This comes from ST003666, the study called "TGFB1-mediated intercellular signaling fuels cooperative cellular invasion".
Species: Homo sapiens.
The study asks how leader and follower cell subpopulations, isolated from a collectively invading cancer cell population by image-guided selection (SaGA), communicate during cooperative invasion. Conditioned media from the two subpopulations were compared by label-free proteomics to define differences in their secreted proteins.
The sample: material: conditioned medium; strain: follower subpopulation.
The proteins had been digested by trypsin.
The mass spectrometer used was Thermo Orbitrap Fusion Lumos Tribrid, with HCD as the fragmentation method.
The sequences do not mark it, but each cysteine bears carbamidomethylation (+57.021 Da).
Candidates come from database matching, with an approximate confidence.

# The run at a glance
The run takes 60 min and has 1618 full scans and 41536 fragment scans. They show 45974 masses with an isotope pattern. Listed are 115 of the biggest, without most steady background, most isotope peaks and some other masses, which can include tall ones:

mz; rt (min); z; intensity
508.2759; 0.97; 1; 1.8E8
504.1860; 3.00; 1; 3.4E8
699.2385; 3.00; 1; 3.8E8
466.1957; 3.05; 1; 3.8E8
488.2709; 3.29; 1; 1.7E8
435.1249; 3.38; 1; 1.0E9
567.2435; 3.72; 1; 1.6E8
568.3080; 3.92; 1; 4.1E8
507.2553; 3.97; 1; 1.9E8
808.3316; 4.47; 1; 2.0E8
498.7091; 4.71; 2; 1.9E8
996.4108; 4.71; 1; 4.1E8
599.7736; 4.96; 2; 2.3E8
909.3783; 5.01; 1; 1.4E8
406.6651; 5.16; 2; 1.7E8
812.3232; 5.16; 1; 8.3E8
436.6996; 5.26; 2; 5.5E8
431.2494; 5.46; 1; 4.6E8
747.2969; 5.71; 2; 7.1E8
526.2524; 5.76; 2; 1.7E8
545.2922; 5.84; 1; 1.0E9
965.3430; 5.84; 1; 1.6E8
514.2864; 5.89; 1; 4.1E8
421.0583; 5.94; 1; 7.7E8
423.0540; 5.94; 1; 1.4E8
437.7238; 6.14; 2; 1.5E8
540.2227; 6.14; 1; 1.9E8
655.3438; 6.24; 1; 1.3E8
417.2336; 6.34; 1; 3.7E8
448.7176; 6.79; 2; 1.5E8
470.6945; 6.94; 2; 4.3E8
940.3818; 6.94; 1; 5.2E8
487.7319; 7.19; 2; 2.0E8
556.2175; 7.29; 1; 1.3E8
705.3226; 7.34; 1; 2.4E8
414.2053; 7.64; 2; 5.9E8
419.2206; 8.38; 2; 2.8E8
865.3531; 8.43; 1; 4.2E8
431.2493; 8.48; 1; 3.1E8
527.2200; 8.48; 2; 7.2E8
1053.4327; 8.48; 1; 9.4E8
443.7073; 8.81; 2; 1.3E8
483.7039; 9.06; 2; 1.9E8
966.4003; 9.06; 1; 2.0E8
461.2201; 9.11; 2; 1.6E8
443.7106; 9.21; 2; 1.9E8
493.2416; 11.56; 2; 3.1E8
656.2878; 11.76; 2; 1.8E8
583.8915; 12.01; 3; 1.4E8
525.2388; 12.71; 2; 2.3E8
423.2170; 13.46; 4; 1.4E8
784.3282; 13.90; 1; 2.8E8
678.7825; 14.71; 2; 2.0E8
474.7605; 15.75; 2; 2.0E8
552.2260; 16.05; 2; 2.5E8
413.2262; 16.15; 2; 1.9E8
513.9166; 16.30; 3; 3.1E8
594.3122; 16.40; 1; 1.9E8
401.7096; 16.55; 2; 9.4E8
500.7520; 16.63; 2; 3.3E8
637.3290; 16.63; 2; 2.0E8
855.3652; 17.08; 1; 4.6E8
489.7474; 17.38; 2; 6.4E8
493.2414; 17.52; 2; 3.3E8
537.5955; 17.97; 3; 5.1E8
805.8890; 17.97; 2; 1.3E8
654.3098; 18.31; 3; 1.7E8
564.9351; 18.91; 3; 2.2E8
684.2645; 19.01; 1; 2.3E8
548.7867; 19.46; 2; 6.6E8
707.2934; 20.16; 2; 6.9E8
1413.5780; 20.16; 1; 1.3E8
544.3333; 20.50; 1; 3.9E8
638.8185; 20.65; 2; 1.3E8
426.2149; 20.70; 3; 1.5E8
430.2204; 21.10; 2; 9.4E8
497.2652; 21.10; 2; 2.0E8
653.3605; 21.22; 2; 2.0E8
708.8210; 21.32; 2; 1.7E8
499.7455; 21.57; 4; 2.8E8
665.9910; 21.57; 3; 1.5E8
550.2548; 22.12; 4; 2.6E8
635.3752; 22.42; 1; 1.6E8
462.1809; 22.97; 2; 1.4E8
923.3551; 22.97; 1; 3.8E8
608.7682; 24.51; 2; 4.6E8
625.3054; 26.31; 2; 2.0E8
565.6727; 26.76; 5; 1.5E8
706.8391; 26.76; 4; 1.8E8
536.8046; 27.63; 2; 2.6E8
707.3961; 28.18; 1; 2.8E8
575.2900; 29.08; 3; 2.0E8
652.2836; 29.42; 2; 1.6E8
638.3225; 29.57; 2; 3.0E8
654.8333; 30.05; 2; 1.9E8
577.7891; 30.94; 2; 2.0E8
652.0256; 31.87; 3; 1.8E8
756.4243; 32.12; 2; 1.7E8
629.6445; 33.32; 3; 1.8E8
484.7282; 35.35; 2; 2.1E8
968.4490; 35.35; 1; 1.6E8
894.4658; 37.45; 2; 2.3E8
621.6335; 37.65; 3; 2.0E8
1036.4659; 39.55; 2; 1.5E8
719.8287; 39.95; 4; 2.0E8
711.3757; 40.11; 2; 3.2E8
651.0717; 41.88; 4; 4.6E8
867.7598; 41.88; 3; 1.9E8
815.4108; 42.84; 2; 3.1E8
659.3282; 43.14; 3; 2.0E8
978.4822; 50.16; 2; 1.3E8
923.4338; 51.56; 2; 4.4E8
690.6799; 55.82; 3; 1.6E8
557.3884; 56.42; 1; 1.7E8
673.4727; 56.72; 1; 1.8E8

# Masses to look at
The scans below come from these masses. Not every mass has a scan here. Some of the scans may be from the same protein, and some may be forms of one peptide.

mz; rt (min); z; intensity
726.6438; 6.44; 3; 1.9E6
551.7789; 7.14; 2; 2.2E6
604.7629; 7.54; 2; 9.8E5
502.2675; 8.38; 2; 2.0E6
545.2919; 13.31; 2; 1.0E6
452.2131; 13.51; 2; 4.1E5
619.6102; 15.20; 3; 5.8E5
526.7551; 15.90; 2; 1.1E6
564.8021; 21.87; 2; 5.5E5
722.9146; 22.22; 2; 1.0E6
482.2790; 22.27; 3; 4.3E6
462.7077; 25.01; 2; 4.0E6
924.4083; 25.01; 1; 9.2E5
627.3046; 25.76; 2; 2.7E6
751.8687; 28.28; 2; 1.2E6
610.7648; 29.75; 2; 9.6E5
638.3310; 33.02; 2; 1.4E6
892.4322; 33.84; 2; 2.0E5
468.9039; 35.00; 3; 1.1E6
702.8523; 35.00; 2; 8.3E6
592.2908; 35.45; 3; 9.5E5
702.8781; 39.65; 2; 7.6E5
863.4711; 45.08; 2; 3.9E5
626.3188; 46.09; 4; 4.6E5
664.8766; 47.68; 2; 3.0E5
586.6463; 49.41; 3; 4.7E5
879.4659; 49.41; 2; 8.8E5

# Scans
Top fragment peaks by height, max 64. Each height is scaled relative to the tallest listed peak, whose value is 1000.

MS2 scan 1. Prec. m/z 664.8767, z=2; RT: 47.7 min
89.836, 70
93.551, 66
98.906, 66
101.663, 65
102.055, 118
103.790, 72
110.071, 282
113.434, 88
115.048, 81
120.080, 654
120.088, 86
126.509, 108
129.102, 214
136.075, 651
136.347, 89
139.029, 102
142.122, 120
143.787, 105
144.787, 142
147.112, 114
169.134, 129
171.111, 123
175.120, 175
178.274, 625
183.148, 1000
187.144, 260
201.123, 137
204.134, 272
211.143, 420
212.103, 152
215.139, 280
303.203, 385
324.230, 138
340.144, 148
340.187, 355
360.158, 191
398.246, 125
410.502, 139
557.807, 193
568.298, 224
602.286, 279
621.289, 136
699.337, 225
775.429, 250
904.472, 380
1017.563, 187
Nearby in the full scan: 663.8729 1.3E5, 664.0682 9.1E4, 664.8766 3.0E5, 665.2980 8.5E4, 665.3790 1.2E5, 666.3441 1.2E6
Fragment matches: 147.112 is y1 +K, 204.134 is y2 +G, 303.203 is y3 +V, 775.429 is y7, 904.472 is y8 +E, 1017.563 is y9 +I, 557.807 is y10(2+) +P, 215.139 is b2 +IT, 129.102 is y1-18, 187.144 is a2, 340.187 is int PIE, 360.158 is int IDM, 568.298 is int PIEID, 699.337 is int PIEIDM, 102.055 is imm. E
Candidate: ITPIEIDMIVGK
ID confidence: 0.99
Protein: Profilin-2 (PFN2, P35080)

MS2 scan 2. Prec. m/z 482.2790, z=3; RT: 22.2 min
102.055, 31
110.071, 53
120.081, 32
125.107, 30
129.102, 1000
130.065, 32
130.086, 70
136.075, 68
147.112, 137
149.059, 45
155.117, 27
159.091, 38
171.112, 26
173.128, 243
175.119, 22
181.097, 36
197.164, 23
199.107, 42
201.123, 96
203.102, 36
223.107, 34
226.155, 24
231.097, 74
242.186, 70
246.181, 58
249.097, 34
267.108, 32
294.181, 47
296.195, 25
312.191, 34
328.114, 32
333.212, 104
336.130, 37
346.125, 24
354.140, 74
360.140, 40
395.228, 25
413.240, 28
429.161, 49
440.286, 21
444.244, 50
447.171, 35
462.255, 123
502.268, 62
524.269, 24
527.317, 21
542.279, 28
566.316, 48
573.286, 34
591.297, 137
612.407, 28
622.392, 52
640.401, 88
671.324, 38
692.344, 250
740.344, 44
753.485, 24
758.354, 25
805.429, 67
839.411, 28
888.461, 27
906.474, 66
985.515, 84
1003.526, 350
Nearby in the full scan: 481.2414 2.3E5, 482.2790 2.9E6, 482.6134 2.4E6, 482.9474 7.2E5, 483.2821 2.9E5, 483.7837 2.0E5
Fragment matches: 147.112 is y1 +K, 246.181 is y2 +V, 333.212 is y3 +S, 462.255 is y4 +E, 591.297 is y5 +E, 692.344 is y6 +T, 805.429 is y7 +L, 906.474 is y8 +T, 1003.526 is y9 +P, 502.268 is y9(2+), 566.316 is y10(2+) +K, 201.123 is b2 +LS, 640.401 is b6, 753.485 is b7 +L, 129.102 is y1-18, 130.086 is y1-17, 444.244 is y4-18, 573.286 is y5-18, 888.461 is y8-18, 985.515 is y9-18, 296.195 is b3-18, 622.392 is b6-18, 312.191 is b6-17(2+), 173.128 is a2, 612.407 is a6, 171.112 is int PT-28, 181.097 is int PT-18, 199.107 is int PT, 203.102 is int TE-28, 226.155 is int KP, 231.097 is int TE, 242.186 is int LK, 328.114 is int EES-18, 346.125 is int EES, 360.140 is int TEE, 413.240 is int PTLT, 440.286 is int LKPT, 447.171 is int TEES, 542.279 is int PTLTE, 671.324 is int PTLTEE, 102.055 is imm. E
Candidate: LSLKPTLTEESVK
ID confidence: 0.99
Protein: Cadherin-2 (CDH2, P19022)

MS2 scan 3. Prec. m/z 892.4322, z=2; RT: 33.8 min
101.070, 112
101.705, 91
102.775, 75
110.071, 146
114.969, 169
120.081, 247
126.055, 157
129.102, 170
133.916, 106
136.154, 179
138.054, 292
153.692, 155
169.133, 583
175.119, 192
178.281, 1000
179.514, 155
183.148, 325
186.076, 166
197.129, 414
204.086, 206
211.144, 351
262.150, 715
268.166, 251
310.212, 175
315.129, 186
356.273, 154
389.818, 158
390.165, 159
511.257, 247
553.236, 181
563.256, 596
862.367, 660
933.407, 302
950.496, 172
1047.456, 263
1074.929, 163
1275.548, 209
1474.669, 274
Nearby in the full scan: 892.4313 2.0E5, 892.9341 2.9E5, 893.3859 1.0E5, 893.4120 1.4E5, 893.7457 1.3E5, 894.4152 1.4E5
Fragment matches: 175.119 is y1 +R, 262.150 is y2 +S, 563.256 is y4 +WD, 862.367 is y7 +PSD, 933.407 is y8 +A, 1047.456 is y9 +N, 1275.548 is y11 +DL, 1474.669 is y13 +AQ, 211.144 is b2 +IP, 310.212 is b3 +V, 183.148 is a2, 169.133 is int PV-28, 197.129 is int PV, 268.166 is int PVA, 315.129 is int AQD, 101.070 is imm. Q
Candidate: IPVAQDLNAPSDWDSR
ID confidence: 0.99
Protein: Osteopontin (SPP1, P10451)

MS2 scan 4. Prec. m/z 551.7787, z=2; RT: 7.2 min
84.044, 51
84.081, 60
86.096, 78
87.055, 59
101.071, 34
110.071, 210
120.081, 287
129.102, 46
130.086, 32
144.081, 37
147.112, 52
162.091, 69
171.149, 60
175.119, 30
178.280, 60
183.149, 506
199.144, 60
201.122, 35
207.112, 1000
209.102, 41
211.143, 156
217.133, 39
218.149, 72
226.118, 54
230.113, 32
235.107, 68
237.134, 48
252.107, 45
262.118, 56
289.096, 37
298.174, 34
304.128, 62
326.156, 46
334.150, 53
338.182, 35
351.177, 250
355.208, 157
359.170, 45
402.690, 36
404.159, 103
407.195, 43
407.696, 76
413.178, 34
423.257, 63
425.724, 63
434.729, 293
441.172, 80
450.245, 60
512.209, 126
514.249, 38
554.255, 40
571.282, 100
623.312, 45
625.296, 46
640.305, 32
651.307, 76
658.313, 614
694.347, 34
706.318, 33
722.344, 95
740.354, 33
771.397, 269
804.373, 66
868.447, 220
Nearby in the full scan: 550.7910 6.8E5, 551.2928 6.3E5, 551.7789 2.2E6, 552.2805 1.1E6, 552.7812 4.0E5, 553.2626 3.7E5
Fragment matches: 147.112 is y1 +K, 218.149 is y2 +A, 355.208 is y3 +H, 571.282 is y5 +SE, 658.313 is y6 +S, 771.397 is y7 +L, 868.447 is y8 +P, 434.729 is y8(2+), 235.107 is b2 +SF, 129.102 is y1-18, 130.086 is y1-17, 201.122 is y2-17, 338.182 is y3-17, 554.255 is y5-17, 640.305 is y6-18, 425.724 is y8-18(2+), 207.112 is a2, 183.149 is int PL-28, 209.102 is int HA, 211.143 is int PL, 298.174 is int PLS, 441.172 is int SSEH, 514.249 is int PLSSE, 651.307 is int PLSSEH, 84.044 is imm. E-18, 84.081 is imm. K-17, 86.096 is imm. L/I, 110.071 is imm. H, 120.081 is imm. F
Candidate: SFPLSSEHAK
ID confidence: 0.99
Protein: Cadherin-2 (CDH2, P19022)

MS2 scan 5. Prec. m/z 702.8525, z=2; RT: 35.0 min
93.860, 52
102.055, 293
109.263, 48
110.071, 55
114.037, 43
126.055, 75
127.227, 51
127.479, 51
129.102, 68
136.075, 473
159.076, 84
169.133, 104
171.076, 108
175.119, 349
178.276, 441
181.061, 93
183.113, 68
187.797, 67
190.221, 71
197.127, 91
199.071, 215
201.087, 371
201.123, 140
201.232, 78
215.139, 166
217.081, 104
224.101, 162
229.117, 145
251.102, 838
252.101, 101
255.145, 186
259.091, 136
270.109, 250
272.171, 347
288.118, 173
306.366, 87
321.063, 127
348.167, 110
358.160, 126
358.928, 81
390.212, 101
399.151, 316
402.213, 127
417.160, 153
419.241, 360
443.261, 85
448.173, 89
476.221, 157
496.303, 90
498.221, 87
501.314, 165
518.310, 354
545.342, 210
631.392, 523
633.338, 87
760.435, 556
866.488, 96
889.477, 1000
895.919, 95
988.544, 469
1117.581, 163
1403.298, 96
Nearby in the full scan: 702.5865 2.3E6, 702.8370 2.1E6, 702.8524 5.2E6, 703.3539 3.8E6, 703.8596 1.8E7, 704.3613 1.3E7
Fragment matches: 175.119 is y1 +R, 272.171 is y2 +P, 419.241 is y3 +F, 518.310 is y4 +V, 631.392 is y5 +I, 760.435 is y6 +E, 889.477 is y7 +E, 988.544 is y8 +V, 1117.581 is y9 +E, 217.081 is b2 +ES, 288.118 is b3 +A, 417.160 is b4 +E, 255.145 is y2-17, 402.213 is y3-17, 199.071 is b2-18, 270.109 is b3-18, 399.151 is b4-18, 498.221 is b5-18, 102.055 is a1, 159.076 is int SA, 201.087 is int AE, 201.123 is int EV-28, 229.117 is int EV, 259.091 is int EE, 358.160 is int EVE
Candidate: ESAEVEEIVFPR
ID confidence: 0.99
Protein: Cadherin-2 (CDH2, P19022)

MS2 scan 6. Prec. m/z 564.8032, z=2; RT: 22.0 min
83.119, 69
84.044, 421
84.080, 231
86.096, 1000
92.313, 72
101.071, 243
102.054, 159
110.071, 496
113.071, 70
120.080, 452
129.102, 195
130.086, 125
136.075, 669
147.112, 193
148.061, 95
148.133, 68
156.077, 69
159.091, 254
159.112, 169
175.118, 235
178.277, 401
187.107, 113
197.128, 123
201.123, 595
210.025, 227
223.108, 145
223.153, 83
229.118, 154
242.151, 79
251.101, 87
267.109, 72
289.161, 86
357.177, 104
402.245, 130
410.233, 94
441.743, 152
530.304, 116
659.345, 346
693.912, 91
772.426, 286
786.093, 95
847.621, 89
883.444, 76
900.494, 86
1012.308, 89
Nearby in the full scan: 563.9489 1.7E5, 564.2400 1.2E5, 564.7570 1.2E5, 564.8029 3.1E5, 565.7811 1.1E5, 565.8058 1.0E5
Fragment matches: 175.118 is y1 +R, 289.161 is y2 +N, 402.245 is y3 +L, 530.304 is y4 +Q, 659.345 is y5 +E, 772.426 is y6 +I, 900.494 is y7 +Q, 229.118 is b2 +DI, 357.177 is b3 +Q, 441.743 is y7-18(2+), 201.123 is a2, 84.044 is imm. E-18, 86.096 is imm. L/I, 101.071 is imm. Q, 102.054 is imm. E
Candidate: DIQIEQLNR
ID confidence: 0.99
Protein: Prefoldin subunit 1 (PFDN1, O60925)

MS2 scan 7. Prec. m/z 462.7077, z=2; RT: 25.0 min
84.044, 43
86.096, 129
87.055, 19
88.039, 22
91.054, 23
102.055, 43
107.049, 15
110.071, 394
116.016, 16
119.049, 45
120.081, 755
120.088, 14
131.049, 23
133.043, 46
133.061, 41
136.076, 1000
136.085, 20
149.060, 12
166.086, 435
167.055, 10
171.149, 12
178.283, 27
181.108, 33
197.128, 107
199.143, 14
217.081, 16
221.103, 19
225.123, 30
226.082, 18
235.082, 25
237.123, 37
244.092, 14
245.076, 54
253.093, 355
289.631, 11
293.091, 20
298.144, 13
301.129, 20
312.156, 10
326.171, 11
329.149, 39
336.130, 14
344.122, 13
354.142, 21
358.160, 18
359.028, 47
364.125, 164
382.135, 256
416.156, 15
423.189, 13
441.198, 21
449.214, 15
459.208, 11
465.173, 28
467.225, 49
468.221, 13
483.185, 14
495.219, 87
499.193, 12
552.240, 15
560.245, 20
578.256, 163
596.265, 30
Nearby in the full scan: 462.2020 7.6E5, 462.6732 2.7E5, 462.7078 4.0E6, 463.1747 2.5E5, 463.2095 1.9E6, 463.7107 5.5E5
Fragment matches: 166.086 is y1 +F, 329.149 is y2 +Y, 253.093 is b2 +HD, 382.135 is b3 +E, 495.219 is b4 +L, 596.265 is b5 +T, 235.082 is b2-18, 364.125 is b3-18, 578.256 is b5-18, 289.631 is b5-18(2+), 354.142 is a3, 467.225 is a4, 217.081 is int DE-28, 245.076 is int DE, 358.160 is int DEL, 459.208 is int DELT, 84.044 is imm. E-18, 86.096 is imm. L/I, 88.039 is imm. D, 102.055 is imm. E, 110.071 is imm. H, 120.081 is imm. F, 136.076 is imm. Y
Candidate: HDELTYF
ID confidence: 0.98
Protein: Cystatin-B (CSTB, P04080)

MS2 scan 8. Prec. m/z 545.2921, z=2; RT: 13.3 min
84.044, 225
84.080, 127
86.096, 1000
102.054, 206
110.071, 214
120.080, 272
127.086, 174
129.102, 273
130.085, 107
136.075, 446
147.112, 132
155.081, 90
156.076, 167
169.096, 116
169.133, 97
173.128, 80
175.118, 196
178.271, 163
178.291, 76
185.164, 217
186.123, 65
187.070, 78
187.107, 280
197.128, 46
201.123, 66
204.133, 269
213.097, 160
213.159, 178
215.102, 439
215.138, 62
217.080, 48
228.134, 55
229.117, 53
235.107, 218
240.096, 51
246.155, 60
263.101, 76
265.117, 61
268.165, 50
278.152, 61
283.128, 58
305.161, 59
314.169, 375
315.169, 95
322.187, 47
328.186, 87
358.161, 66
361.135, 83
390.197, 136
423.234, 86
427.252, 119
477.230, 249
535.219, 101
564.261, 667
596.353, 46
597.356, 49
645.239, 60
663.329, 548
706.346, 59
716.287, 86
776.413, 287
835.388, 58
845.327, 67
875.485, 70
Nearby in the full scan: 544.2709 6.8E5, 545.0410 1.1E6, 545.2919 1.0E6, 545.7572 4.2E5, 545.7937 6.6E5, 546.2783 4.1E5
Fragment matches: 147.112 is y1 +K, 204.133 is y2 +G, 390.197 is y4 +GE, 477.230 is y5 +S, 564.261 is y6 +S, 663.329 is y7 +V, 776.413 is y8 +L, 875.485 is y9 +V, 215.102 is b2 +VD, 314.169 is b3 +V, 427.252 is b4 +L, 129.102 is y1-18, 130.085 is y1-17, 186.123 is y2-18, 315.169 is y3-18, 187.107 is a2, 185.164 is int VL-28, 187.070 is int GE, 213.159 is int VL, 328.186 is int DVL, 361.135 is int SSGE, 84.044 is imm. E-18, 84.080 is imm. K-17, 86.096 is imm. L/I, 102.054 is imm. E
Candidate: VDVLVSSGEGK
ID confidence: 0.99
Protein: Proliferation-associated protein 2G4 (PA2G4, Q9UQ80)

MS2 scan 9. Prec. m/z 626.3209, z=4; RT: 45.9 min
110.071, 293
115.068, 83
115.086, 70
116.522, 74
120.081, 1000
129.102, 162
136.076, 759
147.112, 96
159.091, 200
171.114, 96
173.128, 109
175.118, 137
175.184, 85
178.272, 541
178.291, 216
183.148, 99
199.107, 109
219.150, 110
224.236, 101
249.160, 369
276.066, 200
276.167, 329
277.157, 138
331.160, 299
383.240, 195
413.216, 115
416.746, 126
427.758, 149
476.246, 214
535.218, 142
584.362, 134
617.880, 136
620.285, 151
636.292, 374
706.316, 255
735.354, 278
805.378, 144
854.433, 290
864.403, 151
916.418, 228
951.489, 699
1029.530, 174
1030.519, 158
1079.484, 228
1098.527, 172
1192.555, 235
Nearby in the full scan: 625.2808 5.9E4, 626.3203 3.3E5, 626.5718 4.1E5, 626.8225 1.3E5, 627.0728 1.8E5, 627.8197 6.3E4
Fragment matches: 147.112 is y1 +K, 383.240 is y3 +HV, 854.433 is y7, 951.489 is y8 +P, 476.246 is y8(2+), 277.157 is b2 +IY, 1079.484 is b10, 1192.555 is b11 +I, 129.102 is y1-18, 249.160 is a2, 171.114 is int GI, 706.316 is int PNEDLH, 110.071 is imm. H, 120.081 is imm. F, 136.076 is imm. Y
Candidate: IYFTDHGSTGILVFPNEDLHVK
ID confidence: 0.90
Protein: Legumain (LGMN, Q99538)

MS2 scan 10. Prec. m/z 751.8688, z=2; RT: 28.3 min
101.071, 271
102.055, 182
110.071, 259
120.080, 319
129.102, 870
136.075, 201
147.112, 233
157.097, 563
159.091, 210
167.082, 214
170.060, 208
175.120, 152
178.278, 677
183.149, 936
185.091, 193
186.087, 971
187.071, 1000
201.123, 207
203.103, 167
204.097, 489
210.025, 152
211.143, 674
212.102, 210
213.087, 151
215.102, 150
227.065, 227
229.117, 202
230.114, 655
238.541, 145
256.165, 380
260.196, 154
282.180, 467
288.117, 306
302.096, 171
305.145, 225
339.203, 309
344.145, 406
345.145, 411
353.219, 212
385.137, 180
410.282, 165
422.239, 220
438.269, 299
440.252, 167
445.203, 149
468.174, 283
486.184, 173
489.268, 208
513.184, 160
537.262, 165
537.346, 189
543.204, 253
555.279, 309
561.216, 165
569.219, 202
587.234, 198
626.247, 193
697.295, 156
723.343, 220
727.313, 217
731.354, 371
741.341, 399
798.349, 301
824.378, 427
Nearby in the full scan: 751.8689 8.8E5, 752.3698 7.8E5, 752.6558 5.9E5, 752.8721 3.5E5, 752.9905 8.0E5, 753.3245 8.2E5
Fragment matches: 204.097 is y2 +QG, 305.145 is y3 +T, 157.097 is b2 +GV, 256.165 is b3 +V, 353.219 is b4 +P, 537.346 is b6 +LA, 186.087 is y2-18, 187.071 is y2-17, 288.117 is y3-17, 129.102 is a2, 212.102 is int AGT-18, 230.114 is int AGT, 282.180 is int PLA, 302.096 is int DGE, 339.203 is int PLAG, 440.252 is int PLAGT, 555.279 is int PLAGTD, 101.071 is imm. Q, 102.055 is imm. E
Candidate: GVVPLAGTDGETTTQG
ID confidence: 0.90
Protein: Fructose-bisphosphate aldolase C (ALDOC, P09972)

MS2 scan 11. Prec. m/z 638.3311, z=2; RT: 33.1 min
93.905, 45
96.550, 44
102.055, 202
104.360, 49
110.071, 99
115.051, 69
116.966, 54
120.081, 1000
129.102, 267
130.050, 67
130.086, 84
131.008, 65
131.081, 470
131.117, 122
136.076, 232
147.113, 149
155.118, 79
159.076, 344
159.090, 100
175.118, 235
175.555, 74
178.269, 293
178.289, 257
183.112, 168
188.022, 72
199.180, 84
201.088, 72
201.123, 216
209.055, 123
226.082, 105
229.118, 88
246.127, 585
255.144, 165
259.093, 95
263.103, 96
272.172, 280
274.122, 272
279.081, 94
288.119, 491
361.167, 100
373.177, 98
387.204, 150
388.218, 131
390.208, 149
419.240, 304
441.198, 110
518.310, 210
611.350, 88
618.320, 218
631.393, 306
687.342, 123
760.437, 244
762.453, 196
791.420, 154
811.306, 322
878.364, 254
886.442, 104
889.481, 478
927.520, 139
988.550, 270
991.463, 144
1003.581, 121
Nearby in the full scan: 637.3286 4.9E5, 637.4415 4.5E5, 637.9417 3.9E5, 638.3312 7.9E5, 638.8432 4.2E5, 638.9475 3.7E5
Relative to scan 5, this peptide measures about 129.04 Da lighter. The peaks in common include that scan's y1, y2, y3, y4, y5, y6, y7 and y8. Shifted by that mass: that scan's b3 to 159.076 (b2 here), b4 to 288.119 (b3 here).
Fragment matches: 175.118 is y1 +R, 272.172 is y2 +P, 419.240 is y3 +F, 518.310 is y4 +V, 631.393 is y5 +I, 760.437 is y6 +E, 889.481 is y7 +E, 988.550 is y8 +V, 159.076 is b2 +SA, 288.119 is b3 +E, 255.144 is y2-17, 131.081 is a2, 201.088 is int AE, 201.123 is int EV-28, 229.118 is int EV, 259.093 is int EE, 102.055 is imm. E, 120.081 is imm. F
Candidate: SAEVEEIVFPR
ID confidence: 0.99
Protein: Cadherin-2 (CDH2, P19022)

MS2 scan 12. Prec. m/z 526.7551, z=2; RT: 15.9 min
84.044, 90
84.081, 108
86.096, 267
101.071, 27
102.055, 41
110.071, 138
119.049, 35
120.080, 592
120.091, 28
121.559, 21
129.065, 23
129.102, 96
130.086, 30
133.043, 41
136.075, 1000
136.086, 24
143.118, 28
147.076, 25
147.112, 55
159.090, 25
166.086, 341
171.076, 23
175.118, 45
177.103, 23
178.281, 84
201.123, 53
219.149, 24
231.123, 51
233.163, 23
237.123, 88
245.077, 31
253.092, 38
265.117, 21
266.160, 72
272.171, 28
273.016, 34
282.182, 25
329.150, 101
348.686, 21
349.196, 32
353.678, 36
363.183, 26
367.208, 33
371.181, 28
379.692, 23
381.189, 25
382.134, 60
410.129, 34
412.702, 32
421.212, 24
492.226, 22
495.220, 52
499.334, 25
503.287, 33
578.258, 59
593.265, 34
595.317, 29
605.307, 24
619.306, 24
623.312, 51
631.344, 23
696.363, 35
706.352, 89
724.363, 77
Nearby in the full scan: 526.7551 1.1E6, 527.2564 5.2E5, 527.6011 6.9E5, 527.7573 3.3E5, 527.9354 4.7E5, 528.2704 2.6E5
Relative to scan 7, this peptide measures about 128.09 Da heavier. Recurring here: scan 7's y1 and y2. Shifted by that mass: that scan's b2 to 381.189 (b3 here), b4 to 623.312 (b5 here), b5 to 724.363 (b6 here).
Fragment matches: 166.086 is y1 +F, 329.150 is y2 +Y, 266.160 is b2 +KH, 381.189 is b3 +D, 623.312 is b5 +EL, 724.363 is b6 +T, 605.307 is b5-18, 706.352 is b6-18, 353.678 is b6-18(2+), 595.317 is a5, 696.363 is a6, 237.123 is int TY-28, 245.077 is int DE, 253.092 is int HD, 265.117 is int TY, 382.134 is int HDE, 495.220 is int HDEL, 84.044 is imm. E-18, 84.081 is imm. K-17, 86.096 is imm. L/I, 102.055 is imm. E, 110.071 is imm. H, 120.080 is imm. F, 136.075 is imm. Y
Candidate: KHDELTYF
ID confidence: 0.95
Protein: Cystatin-B (CSTB, P04080)

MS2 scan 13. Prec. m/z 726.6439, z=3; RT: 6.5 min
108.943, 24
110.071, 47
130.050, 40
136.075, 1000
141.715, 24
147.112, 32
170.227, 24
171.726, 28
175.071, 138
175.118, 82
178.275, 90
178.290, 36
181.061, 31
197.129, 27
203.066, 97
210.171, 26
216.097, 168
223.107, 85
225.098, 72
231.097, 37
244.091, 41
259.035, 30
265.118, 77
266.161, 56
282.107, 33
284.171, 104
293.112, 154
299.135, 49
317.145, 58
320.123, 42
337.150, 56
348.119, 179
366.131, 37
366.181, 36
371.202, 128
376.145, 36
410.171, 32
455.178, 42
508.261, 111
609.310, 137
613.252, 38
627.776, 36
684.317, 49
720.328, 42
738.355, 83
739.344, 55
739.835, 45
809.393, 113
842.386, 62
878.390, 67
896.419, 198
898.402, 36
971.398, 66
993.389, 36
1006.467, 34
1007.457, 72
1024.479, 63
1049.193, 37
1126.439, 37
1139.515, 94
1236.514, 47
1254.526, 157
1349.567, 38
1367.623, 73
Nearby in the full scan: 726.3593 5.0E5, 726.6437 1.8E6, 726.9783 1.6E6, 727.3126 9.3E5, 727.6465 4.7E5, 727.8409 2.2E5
Fragment matches: 147.112 is y1 +K, 284.171 is y2 +H, 371.202 is y3 +S, 508.261 is y4 +H, 609.310 is y5 +T, 738.355 is y6 +E, 809.393 is y7 +A, 896.419 is y8 +S, 1024.479 is y9 +Q, 1139.515 is y10 +D, 1254.526 is y11 +D, 627.776 is y11(2+), 1367.623 is y12 +L, 684.317 is y12(2+), 842.386 is y15(2+) +TSQ, 203.066 is b2 +DS, 366.131 is b3 +Y, 266.161 is y2-18, 1006.467 is y9-18, 1007.457 is y9-17, 1236.514 is y11-18, 739.344 is y13-18(2+), 739.835 is y13-17(2+), 898.402 is y16-17(2+), 348.119 is b3-18, 175.071 is a2, 216.097 is int SQ, 225.098 is int HS, 231.097 is int ET, 244.091 is int DQ, 265.118 is int YE-28, 293.112 is int YE, 299.135 is int TSQ-18, 317.145 is int TSQ, 110.071 is imm. H, 136.075 is imm. Y
Candidate: DSYETSQLDDQSAETHSHK
ID confidence: 0.99
Protein: Osteopontin (SPP1, P10451)

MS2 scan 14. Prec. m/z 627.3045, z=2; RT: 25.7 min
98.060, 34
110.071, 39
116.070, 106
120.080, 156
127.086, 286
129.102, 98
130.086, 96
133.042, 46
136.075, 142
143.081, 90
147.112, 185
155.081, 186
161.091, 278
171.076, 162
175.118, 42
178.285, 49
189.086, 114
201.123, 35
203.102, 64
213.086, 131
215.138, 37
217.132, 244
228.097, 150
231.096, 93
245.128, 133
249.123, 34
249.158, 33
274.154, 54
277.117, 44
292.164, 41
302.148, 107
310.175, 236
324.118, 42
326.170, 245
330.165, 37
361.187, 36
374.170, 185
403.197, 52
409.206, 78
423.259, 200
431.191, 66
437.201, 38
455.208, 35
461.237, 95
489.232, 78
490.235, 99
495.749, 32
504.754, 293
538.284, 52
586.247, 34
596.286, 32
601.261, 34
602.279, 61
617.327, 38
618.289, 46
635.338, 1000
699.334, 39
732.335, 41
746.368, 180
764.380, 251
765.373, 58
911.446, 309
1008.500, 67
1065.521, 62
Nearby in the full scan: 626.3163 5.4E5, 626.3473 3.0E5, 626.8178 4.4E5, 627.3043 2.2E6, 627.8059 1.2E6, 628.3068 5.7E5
Fragment matches: 147.112 is y1 +K, 310.175 is y2 +Y, 423.259 is y3 +L, 538.284 is y4 +D, 635.338 is y5 +P, 764.380 is y6 +E, 911.446 is y7 +F, 1008.500 is y8 +P, 504.754 is y8(2+), 1065.521 is y9 +G, 189.086 is b2 +TS, 129.102 is y1-18, 130.086 is y1-17, 292.164 is y2-18, 617.327 is y5-18, 746.368 is y6-18, 495.749 is y8-18(2+), 171.076 is b2-18, 228.097 is b3-18, 601.261 is b6-18, 161.091 is a2, 127.086 is int GP-28, 155.081 is int GP, 213.086 is int PD, 217.132 is int PF-28, 245.128 is int PF, 249.123 is int FE-28, 277.117 is int FE, 302.148 is int GPF, 326.170 is int PDL, 374.170 is int PFE, 431.191 is int GPFE, 489.232 is int PDLY, 586.247 is int PFEPD, 699.334 is int PFEPDL, 120.080 is imm. F, 136.075 is imm. Y
Candidate: TSGPFEPDLYK
ID confidence: 0.99
Protein: Proliferation-associated protein 2G4 (PA2G4, Q9UQ80)

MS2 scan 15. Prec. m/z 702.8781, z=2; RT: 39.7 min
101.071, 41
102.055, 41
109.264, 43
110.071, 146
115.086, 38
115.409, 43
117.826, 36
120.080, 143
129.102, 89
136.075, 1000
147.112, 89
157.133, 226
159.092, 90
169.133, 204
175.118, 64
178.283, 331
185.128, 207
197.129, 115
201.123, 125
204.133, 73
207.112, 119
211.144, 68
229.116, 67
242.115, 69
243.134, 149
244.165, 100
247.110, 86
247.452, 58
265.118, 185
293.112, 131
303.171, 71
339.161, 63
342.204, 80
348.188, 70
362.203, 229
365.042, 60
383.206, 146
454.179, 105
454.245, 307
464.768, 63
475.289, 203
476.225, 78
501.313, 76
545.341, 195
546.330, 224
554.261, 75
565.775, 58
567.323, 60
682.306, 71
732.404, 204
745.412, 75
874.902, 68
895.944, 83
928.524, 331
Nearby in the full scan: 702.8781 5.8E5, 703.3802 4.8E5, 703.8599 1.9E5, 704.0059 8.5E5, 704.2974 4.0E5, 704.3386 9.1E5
Fragment matches: 147.112 is y1 +K, 204.133 is y2 +G, 362.203 is y4 +GT, 475.289 is y5 +I, 546.330 is y6 +A, 732.404 is y7 +W, 928.524 is y9 +PV, 464.768 is y9(2+), 185.128 is b2 +LA, 348.188 is b3 +Y, 129.102 is y1-18, 157.133 is a2, 169.133 is int PV-28, 197.129 is int PV, 265.118 is int YE-28, 293.112 is int YE, 383.206 is int PVW, 454.245 is int PVWA, 102.055 is imm. E, 136.075 is imm. Y, 159.092 is imm. W
Candidate: LAYEPVWAIGTGK
ID confidence: 0.99
Protein: Triosephosphate isomerase (TPI1, P60174)

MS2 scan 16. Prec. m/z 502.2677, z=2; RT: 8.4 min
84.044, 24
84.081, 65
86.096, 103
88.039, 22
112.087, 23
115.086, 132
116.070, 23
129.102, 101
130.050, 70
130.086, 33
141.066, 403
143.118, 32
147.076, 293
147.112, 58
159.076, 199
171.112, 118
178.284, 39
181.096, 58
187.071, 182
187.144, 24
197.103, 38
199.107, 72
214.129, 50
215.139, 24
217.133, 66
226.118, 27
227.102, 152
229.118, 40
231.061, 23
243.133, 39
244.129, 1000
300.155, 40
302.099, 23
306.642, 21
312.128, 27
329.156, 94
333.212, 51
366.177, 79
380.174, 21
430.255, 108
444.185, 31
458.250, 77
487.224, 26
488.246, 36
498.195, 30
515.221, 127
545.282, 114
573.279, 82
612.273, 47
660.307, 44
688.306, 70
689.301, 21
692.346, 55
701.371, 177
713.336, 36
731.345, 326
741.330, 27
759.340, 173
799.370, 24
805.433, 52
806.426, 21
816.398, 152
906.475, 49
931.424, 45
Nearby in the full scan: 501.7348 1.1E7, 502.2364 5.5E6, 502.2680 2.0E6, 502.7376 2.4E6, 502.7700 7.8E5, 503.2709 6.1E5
Against scan 2, the neutral mass is about 441.29 Da lighter. The peaks in common include that scan's y1, y3, y6, y7 and y8. Shifted by that mass: that scan's b6 to 199.107 (b2 here).
Fragment matches: 147.112 is y1 +K, 333.212 is y3 +SV, 692.346 is y6 +TEE, 805.433 is y7 +L, 906.475 is y8 +T, 199.107 is b2 +PT, 129.102 is y1-18, 130.086 is y1-17, 181.096 is b2-18, 171.112 is a2, 84.044 is imm. E-18, 84.081 is imm. K-17, 86.096 is imm. L/I
Candidate: PTLTEESVK
ID confidence: 0.85
Close rivals: something else 0.15
Protein: Cadherin-2 (CDH2, P19022)

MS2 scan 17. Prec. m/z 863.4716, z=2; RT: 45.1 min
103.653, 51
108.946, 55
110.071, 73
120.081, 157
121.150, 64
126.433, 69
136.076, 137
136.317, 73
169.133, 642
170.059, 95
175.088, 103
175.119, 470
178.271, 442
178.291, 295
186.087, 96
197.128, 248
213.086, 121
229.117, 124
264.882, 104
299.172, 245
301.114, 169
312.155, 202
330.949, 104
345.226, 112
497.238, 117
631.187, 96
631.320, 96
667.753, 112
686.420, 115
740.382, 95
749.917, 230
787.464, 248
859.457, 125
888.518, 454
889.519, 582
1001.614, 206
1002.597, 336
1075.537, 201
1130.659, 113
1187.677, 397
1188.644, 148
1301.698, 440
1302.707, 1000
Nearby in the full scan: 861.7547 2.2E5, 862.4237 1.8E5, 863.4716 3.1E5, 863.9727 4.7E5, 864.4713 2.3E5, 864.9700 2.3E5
Fragment matches: 175.119 is y1 +R, 686.420 is y6, 787.464 is y7 +T, 888.518 is y8 +T, 1001.614 is y9 +I, 1130.659 is y10 +Q[Deamidated], 1187.677 is y11 +G, 1301.698 is y12 +N, 229.117 is b2 +ID, 301.114 is int NGQ[Deamidated], 312.155 is int DPV, 497.238 is int PVNGQ[Deamidated]
Candidate: IDPVNGQ[Deamidated]ITTIAVLDR
ID confidence: 0.75
Close rivals: IDPVN[Deamidated]GQITTIAVLDR 0.25
Protein: Cadherin-2 (CDH2, P19022)

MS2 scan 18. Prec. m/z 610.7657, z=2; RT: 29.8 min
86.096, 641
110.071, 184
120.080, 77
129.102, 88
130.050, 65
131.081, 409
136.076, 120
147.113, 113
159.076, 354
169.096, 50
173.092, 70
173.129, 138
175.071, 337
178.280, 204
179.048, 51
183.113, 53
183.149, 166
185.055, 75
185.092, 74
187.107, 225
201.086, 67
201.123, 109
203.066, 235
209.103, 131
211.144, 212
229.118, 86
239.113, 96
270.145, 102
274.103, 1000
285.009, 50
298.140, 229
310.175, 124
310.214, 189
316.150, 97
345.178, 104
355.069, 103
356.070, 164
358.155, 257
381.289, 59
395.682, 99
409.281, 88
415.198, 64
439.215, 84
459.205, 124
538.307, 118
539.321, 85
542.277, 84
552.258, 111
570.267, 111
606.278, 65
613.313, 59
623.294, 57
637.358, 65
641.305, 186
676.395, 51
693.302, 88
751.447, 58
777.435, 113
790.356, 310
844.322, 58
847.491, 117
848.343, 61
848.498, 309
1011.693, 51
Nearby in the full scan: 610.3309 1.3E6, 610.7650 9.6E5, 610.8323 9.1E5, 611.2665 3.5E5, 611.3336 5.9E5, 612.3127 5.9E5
Fragment matches: 358.155 is y3 +HAM, 459.205 is y4 +T, 606.278 is y5 +F, 693.302 is y6 +S, 790.356 is y7 +P, 395.682 is y7(2+), 203.066 is b2 +DS, 316.150 is b3 +L, 185.055 is b2-18, 298.140 is b3-18, 175.071 is a2, 570.267 is int PSFTH, 641.305 is int PSFTHA, 86.096 is imm. L/I, 110.071 is imm. H, 120.080 is imm. F
Candidate: DSLDPSFTHAM
ID confidence: 0.99
Protein: KH domain-containing, RNA-binding, signal transduction-associated protein 1 (KHDRBS1, Q07666)

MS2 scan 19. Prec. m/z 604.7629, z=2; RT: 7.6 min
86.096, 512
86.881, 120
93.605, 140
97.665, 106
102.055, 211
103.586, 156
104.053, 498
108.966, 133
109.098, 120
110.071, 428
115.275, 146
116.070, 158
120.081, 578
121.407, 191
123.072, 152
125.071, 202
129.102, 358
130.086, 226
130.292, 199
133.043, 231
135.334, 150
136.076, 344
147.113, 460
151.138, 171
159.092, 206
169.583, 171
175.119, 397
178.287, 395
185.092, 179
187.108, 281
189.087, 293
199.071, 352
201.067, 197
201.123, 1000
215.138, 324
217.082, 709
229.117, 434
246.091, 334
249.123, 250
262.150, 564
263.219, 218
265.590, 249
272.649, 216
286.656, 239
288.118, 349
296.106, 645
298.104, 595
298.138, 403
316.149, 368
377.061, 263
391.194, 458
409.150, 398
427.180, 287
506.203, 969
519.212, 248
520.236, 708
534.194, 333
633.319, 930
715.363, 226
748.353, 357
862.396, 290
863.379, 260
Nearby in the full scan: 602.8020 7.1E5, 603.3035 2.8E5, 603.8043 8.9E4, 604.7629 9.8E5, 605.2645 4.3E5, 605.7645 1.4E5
Fragment matches: 175.119 is y1 +R, 262.150 is y2 +S, 391.194 is y3 +E, 520.236 is y4 +E, 633.319 is y5 +L, 748.353 is y6 +D, 862.396 is y7 +N, 246.091 is b2 +MN, 86.096 is imm. L/I, 102.055 is imm. E, 104.053 is imm. M
Candidate: MNTNDLEESR
ID confidence: 0.99
Protein: Legumain (LGMN, Q99538)

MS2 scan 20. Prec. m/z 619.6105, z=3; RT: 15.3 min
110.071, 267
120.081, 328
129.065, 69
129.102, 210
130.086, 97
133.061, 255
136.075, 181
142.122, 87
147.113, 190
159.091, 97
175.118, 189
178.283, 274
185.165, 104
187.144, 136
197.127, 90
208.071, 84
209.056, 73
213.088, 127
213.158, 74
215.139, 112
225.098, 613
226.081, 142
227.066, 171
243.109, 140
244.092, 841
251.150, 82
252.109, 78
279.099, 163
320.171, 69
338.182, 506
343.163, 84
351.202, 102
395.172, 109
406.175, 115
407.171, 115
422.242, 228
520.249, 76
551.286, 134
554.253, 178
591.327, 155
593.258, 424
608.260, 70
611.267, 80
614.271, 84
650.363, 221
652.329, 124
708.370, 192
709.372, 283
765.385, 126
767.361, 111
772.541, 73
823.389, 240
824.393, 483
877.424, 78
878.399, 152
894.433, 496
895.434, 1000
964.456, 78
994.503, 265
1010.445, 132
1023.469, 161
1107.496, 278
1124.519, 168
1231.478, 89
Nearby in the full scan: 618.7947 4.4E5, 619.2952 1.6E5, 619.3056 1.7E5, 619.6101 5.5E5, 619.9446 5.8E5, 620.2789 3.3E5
Fragment matches: 147.113 is y1 +K, 351.202 is y3 +GF, 422.242 is y4 +A, 551.286 is y5 +E, 652.329 is y6 +T, 767.361 is y7 +D, 1010.445 is y9 +DQ, 1107.496 is y10 +P, 554.253 is y10(2+), 129.102 is y1-18, 130.086 is y1-17, 878.399 is y8-17, 614.271 is y11-17(2+), 110.071 is imm. H, 120.081 is imm. F, 159.091 is imm. W
Candidate: NPTWNHPDQDTEAGFK
ID confidence: 0.99
Protein: MYG1 exonuclease (MYG1, Q9HB07)

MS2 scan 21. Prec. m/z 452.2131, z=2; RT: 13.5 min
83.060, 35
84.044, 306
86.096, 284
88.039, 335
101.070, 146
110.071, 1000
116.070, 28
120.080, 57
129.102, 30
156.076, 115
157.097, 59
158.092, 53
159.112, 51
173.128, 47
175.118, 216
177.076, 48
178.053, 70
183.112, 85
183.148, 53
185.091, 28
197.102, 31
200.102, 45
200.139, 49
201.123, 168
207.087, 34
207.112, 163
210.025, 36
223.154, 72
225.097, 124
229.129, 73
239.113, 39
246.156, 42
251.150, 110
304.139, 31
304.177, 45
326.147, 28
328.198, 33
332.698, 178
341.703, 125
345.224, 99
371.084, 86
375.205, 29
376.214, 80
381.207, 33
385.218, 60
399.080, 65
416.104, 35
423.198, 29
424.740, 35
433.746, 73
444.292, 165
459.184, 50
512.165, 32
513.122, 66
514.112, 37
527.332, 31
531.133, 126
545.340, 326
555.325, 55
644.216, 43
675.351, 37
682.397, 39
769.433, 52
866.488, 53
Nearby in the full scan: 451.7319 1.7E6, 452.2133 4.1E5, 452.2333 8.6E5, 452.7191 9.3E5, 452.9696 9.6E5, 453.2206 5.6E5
Fragment matches: none
Candidate: none found

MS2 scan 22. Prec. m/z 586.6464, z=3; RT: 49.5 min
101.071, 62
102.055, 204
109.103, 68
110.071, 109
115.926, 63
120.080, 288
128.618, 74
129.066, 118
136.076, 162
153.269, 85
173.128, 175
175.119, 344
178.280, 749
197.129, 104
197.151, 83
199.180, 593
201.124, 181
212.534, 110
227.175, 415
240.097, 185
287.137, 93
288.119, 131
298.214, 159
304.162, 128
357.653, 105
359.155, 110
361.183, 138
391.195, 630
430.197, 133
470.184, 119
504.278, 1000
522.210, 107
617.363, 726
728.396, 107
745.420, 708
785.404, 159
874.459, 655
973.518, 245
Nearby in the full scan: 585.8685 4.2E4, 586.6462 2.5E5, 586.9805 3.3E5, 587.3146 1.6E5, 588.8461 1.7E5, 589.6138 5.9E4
Fragment matches: 175.119 is y1 +R, 304.162 is y2 +E, 391.195 is y3 +S, 504.278 is y4 +L, 617.363 is y5 +L, 745.420 is y6 +Q, 874.459 is y7 +E, 227.175 is b2 +LL, 298.214 is b3 +A, 785.404 is b8, 287.137 is y2-17, 728.396 is y6-17, 199.180 is a2, 173.128 is int LS-28, 201.124 is int LS, 288.119 is int ASE, 359.155 is int AASE, 101.071 is imm. Q, 102.055 is imm. E
Candidate: LLAASEAEVEQLLSER
ID confidence: 0.99
Protein: Legumain (LGMN, Q99538)

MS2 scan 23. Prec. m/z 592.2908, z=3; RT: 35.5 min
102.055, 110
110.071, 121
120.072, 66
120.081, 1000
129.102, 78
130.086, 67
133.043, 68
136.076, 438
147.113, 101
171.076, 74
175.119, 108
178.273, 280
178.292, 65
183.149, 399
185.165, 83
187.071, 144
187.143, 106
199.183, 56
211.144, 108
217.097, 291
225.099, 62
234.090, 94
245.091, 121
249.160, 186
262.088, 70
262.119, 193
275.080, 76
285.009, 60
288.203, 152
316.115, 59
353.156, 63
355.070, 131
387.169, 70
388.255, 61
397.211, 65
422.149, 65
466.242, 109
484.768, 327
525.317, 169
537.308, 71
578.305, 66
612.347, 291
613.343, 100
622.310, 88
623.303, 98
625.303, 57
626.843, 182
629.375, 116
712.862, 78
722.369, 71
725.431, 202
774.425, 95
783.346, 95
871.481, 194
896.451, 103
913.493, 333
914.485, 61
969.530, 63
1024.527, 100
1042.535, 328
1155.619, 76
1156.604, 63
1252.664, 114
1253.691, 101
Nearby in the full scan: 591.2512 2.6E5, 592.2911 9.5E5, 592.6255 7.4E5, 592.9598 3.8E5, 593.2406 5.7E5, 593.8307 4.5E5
Fragment matches: 147.113 is y1 +K, 388.255 is y3 +QL, 525.317 is y4 +H, 612.347 is y5 +S, 725.431 is y6 +L, 913.493 is y8 +GM, 1042.535 is y9 +E, 1155.619 is y10 +I, 1252.664 is y11 +P, 626.843 is y11(2+), 262.119 is b2 +FN, 422.149 is b3 +C, 129.102 is y1-18, 130.086 is y1-17, 1024.527 is y9-18, 245.091 is b2-17, 183.149 is int PI-28, 187.071 is int EG, 211.144 is int PI, 225.099 is int SH, 234.090 is int CT-28, 262.088 is int CT, 275.080 is int NC, 353.156 is int SHQ, 397.211 is int PIEG, 466.242 is int LSHQ, 102.055 is imm. E, 110.071 is imm. H, 120.081 is imm. F, 133.043 is imm. C(cam)
Candidate: FNCTPIEGMLSHQLK
ID confidence: 0.99
Protein: Proliferation-associated protein 2G4 (PA2G4, Q9UQ80)

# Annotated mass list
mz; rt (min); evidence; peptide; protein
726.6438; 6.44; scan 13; DSYETSQLDDQSAETHSHK; SPP1
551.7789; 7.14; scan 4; SFPLSSEHAK; CDH2
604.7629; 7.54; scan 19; MNTNDLEESR; LGMN
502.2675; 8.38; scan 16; PTLTEESVK; CDH2
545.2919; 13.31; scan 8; VDVLVSSGEGK; PA2G4
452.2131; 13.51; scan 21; not assigned; -
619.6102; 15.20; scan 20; NPTWNHPDQDTEAGFK; MYG1
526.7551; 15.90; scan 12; KHDELTYF; CSTB
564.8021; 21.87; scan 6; DIQIEQLNR; PFDN1
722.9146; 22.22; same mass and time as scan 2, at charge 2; LSLKPTLTEESVK; CDH2
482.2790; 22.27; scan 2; LSLKPTLTEESVK; CDH2
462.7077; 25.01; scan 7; HDELTYF; CSTB
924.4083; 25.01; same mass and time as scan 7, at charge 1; HDELTYF; CSTB
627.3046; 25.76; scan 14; TSGPFEPDLYK; PA2G4
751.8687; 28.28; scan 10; GVVPLAGTDGETTTQG; ALDOC
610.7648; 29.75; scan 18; DSLDPSFTHAM; KHDRBS1
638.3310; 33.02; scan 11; SAEVEEIVFPR; CDH2
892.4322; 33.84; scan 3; IPVAQDLNAPSDWDSR; SPP1
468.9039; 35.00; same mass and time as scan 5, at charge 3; ESAEVEEIVFPR; CDH2
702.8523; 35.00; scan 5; ESAEVEEIVFPR; CDH2
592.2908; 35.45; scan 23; FNCTPIEGMLSHQLK; PA2G4
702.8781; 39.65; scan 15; LAYEPVWAIGTGK; TPI1
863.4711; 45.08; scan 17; IDPVNGQ[Deamidated]ITTIAVLDR (site uncertain); CDH2
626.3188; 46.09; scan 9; IYFTDHGSTGILVFPNEDLHVK; LGMN
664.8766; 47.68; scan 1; ITPIEIDMIVGK; PFN2
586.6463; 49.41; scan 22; LLAASEAEVEQLLSER; LGMN
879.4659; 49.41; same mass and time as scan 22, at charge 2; LLAASEAEVEQLLSER; LGMN

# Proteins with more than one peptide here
- Scans 2, 4, 5, 11, 16 and 17: 6 peptides of Cadherin-2 (CDH2, P19022). These scans cover residues 92-101, 121-145 and 546-561 of its 906 residues.
- Scans 3 and 13: 2 peptides of Osteopontin (SPP1, P10451). These scans cover residues 205-220 and 223-241 of its 314 residues.
- Scans 7 and 12: 2 peptides of Cystatin-B (CSTB, P04080). These scans cover residues 91-98 of its 98 residues.
- Scans 8, 14 and 23: 3 peptides of Proliferation-associated protein 2G4 (PA2G4, Q9UQ80). These scans cover residues 177-191, 226-236 and 334-344 of its 394 residues.
- Scans 9, 19 and 22: 3 peptides of Legumain (LGMN, Q99538). These scans cover residues 143-164, 320-329 and 355-370 of its 433 residues.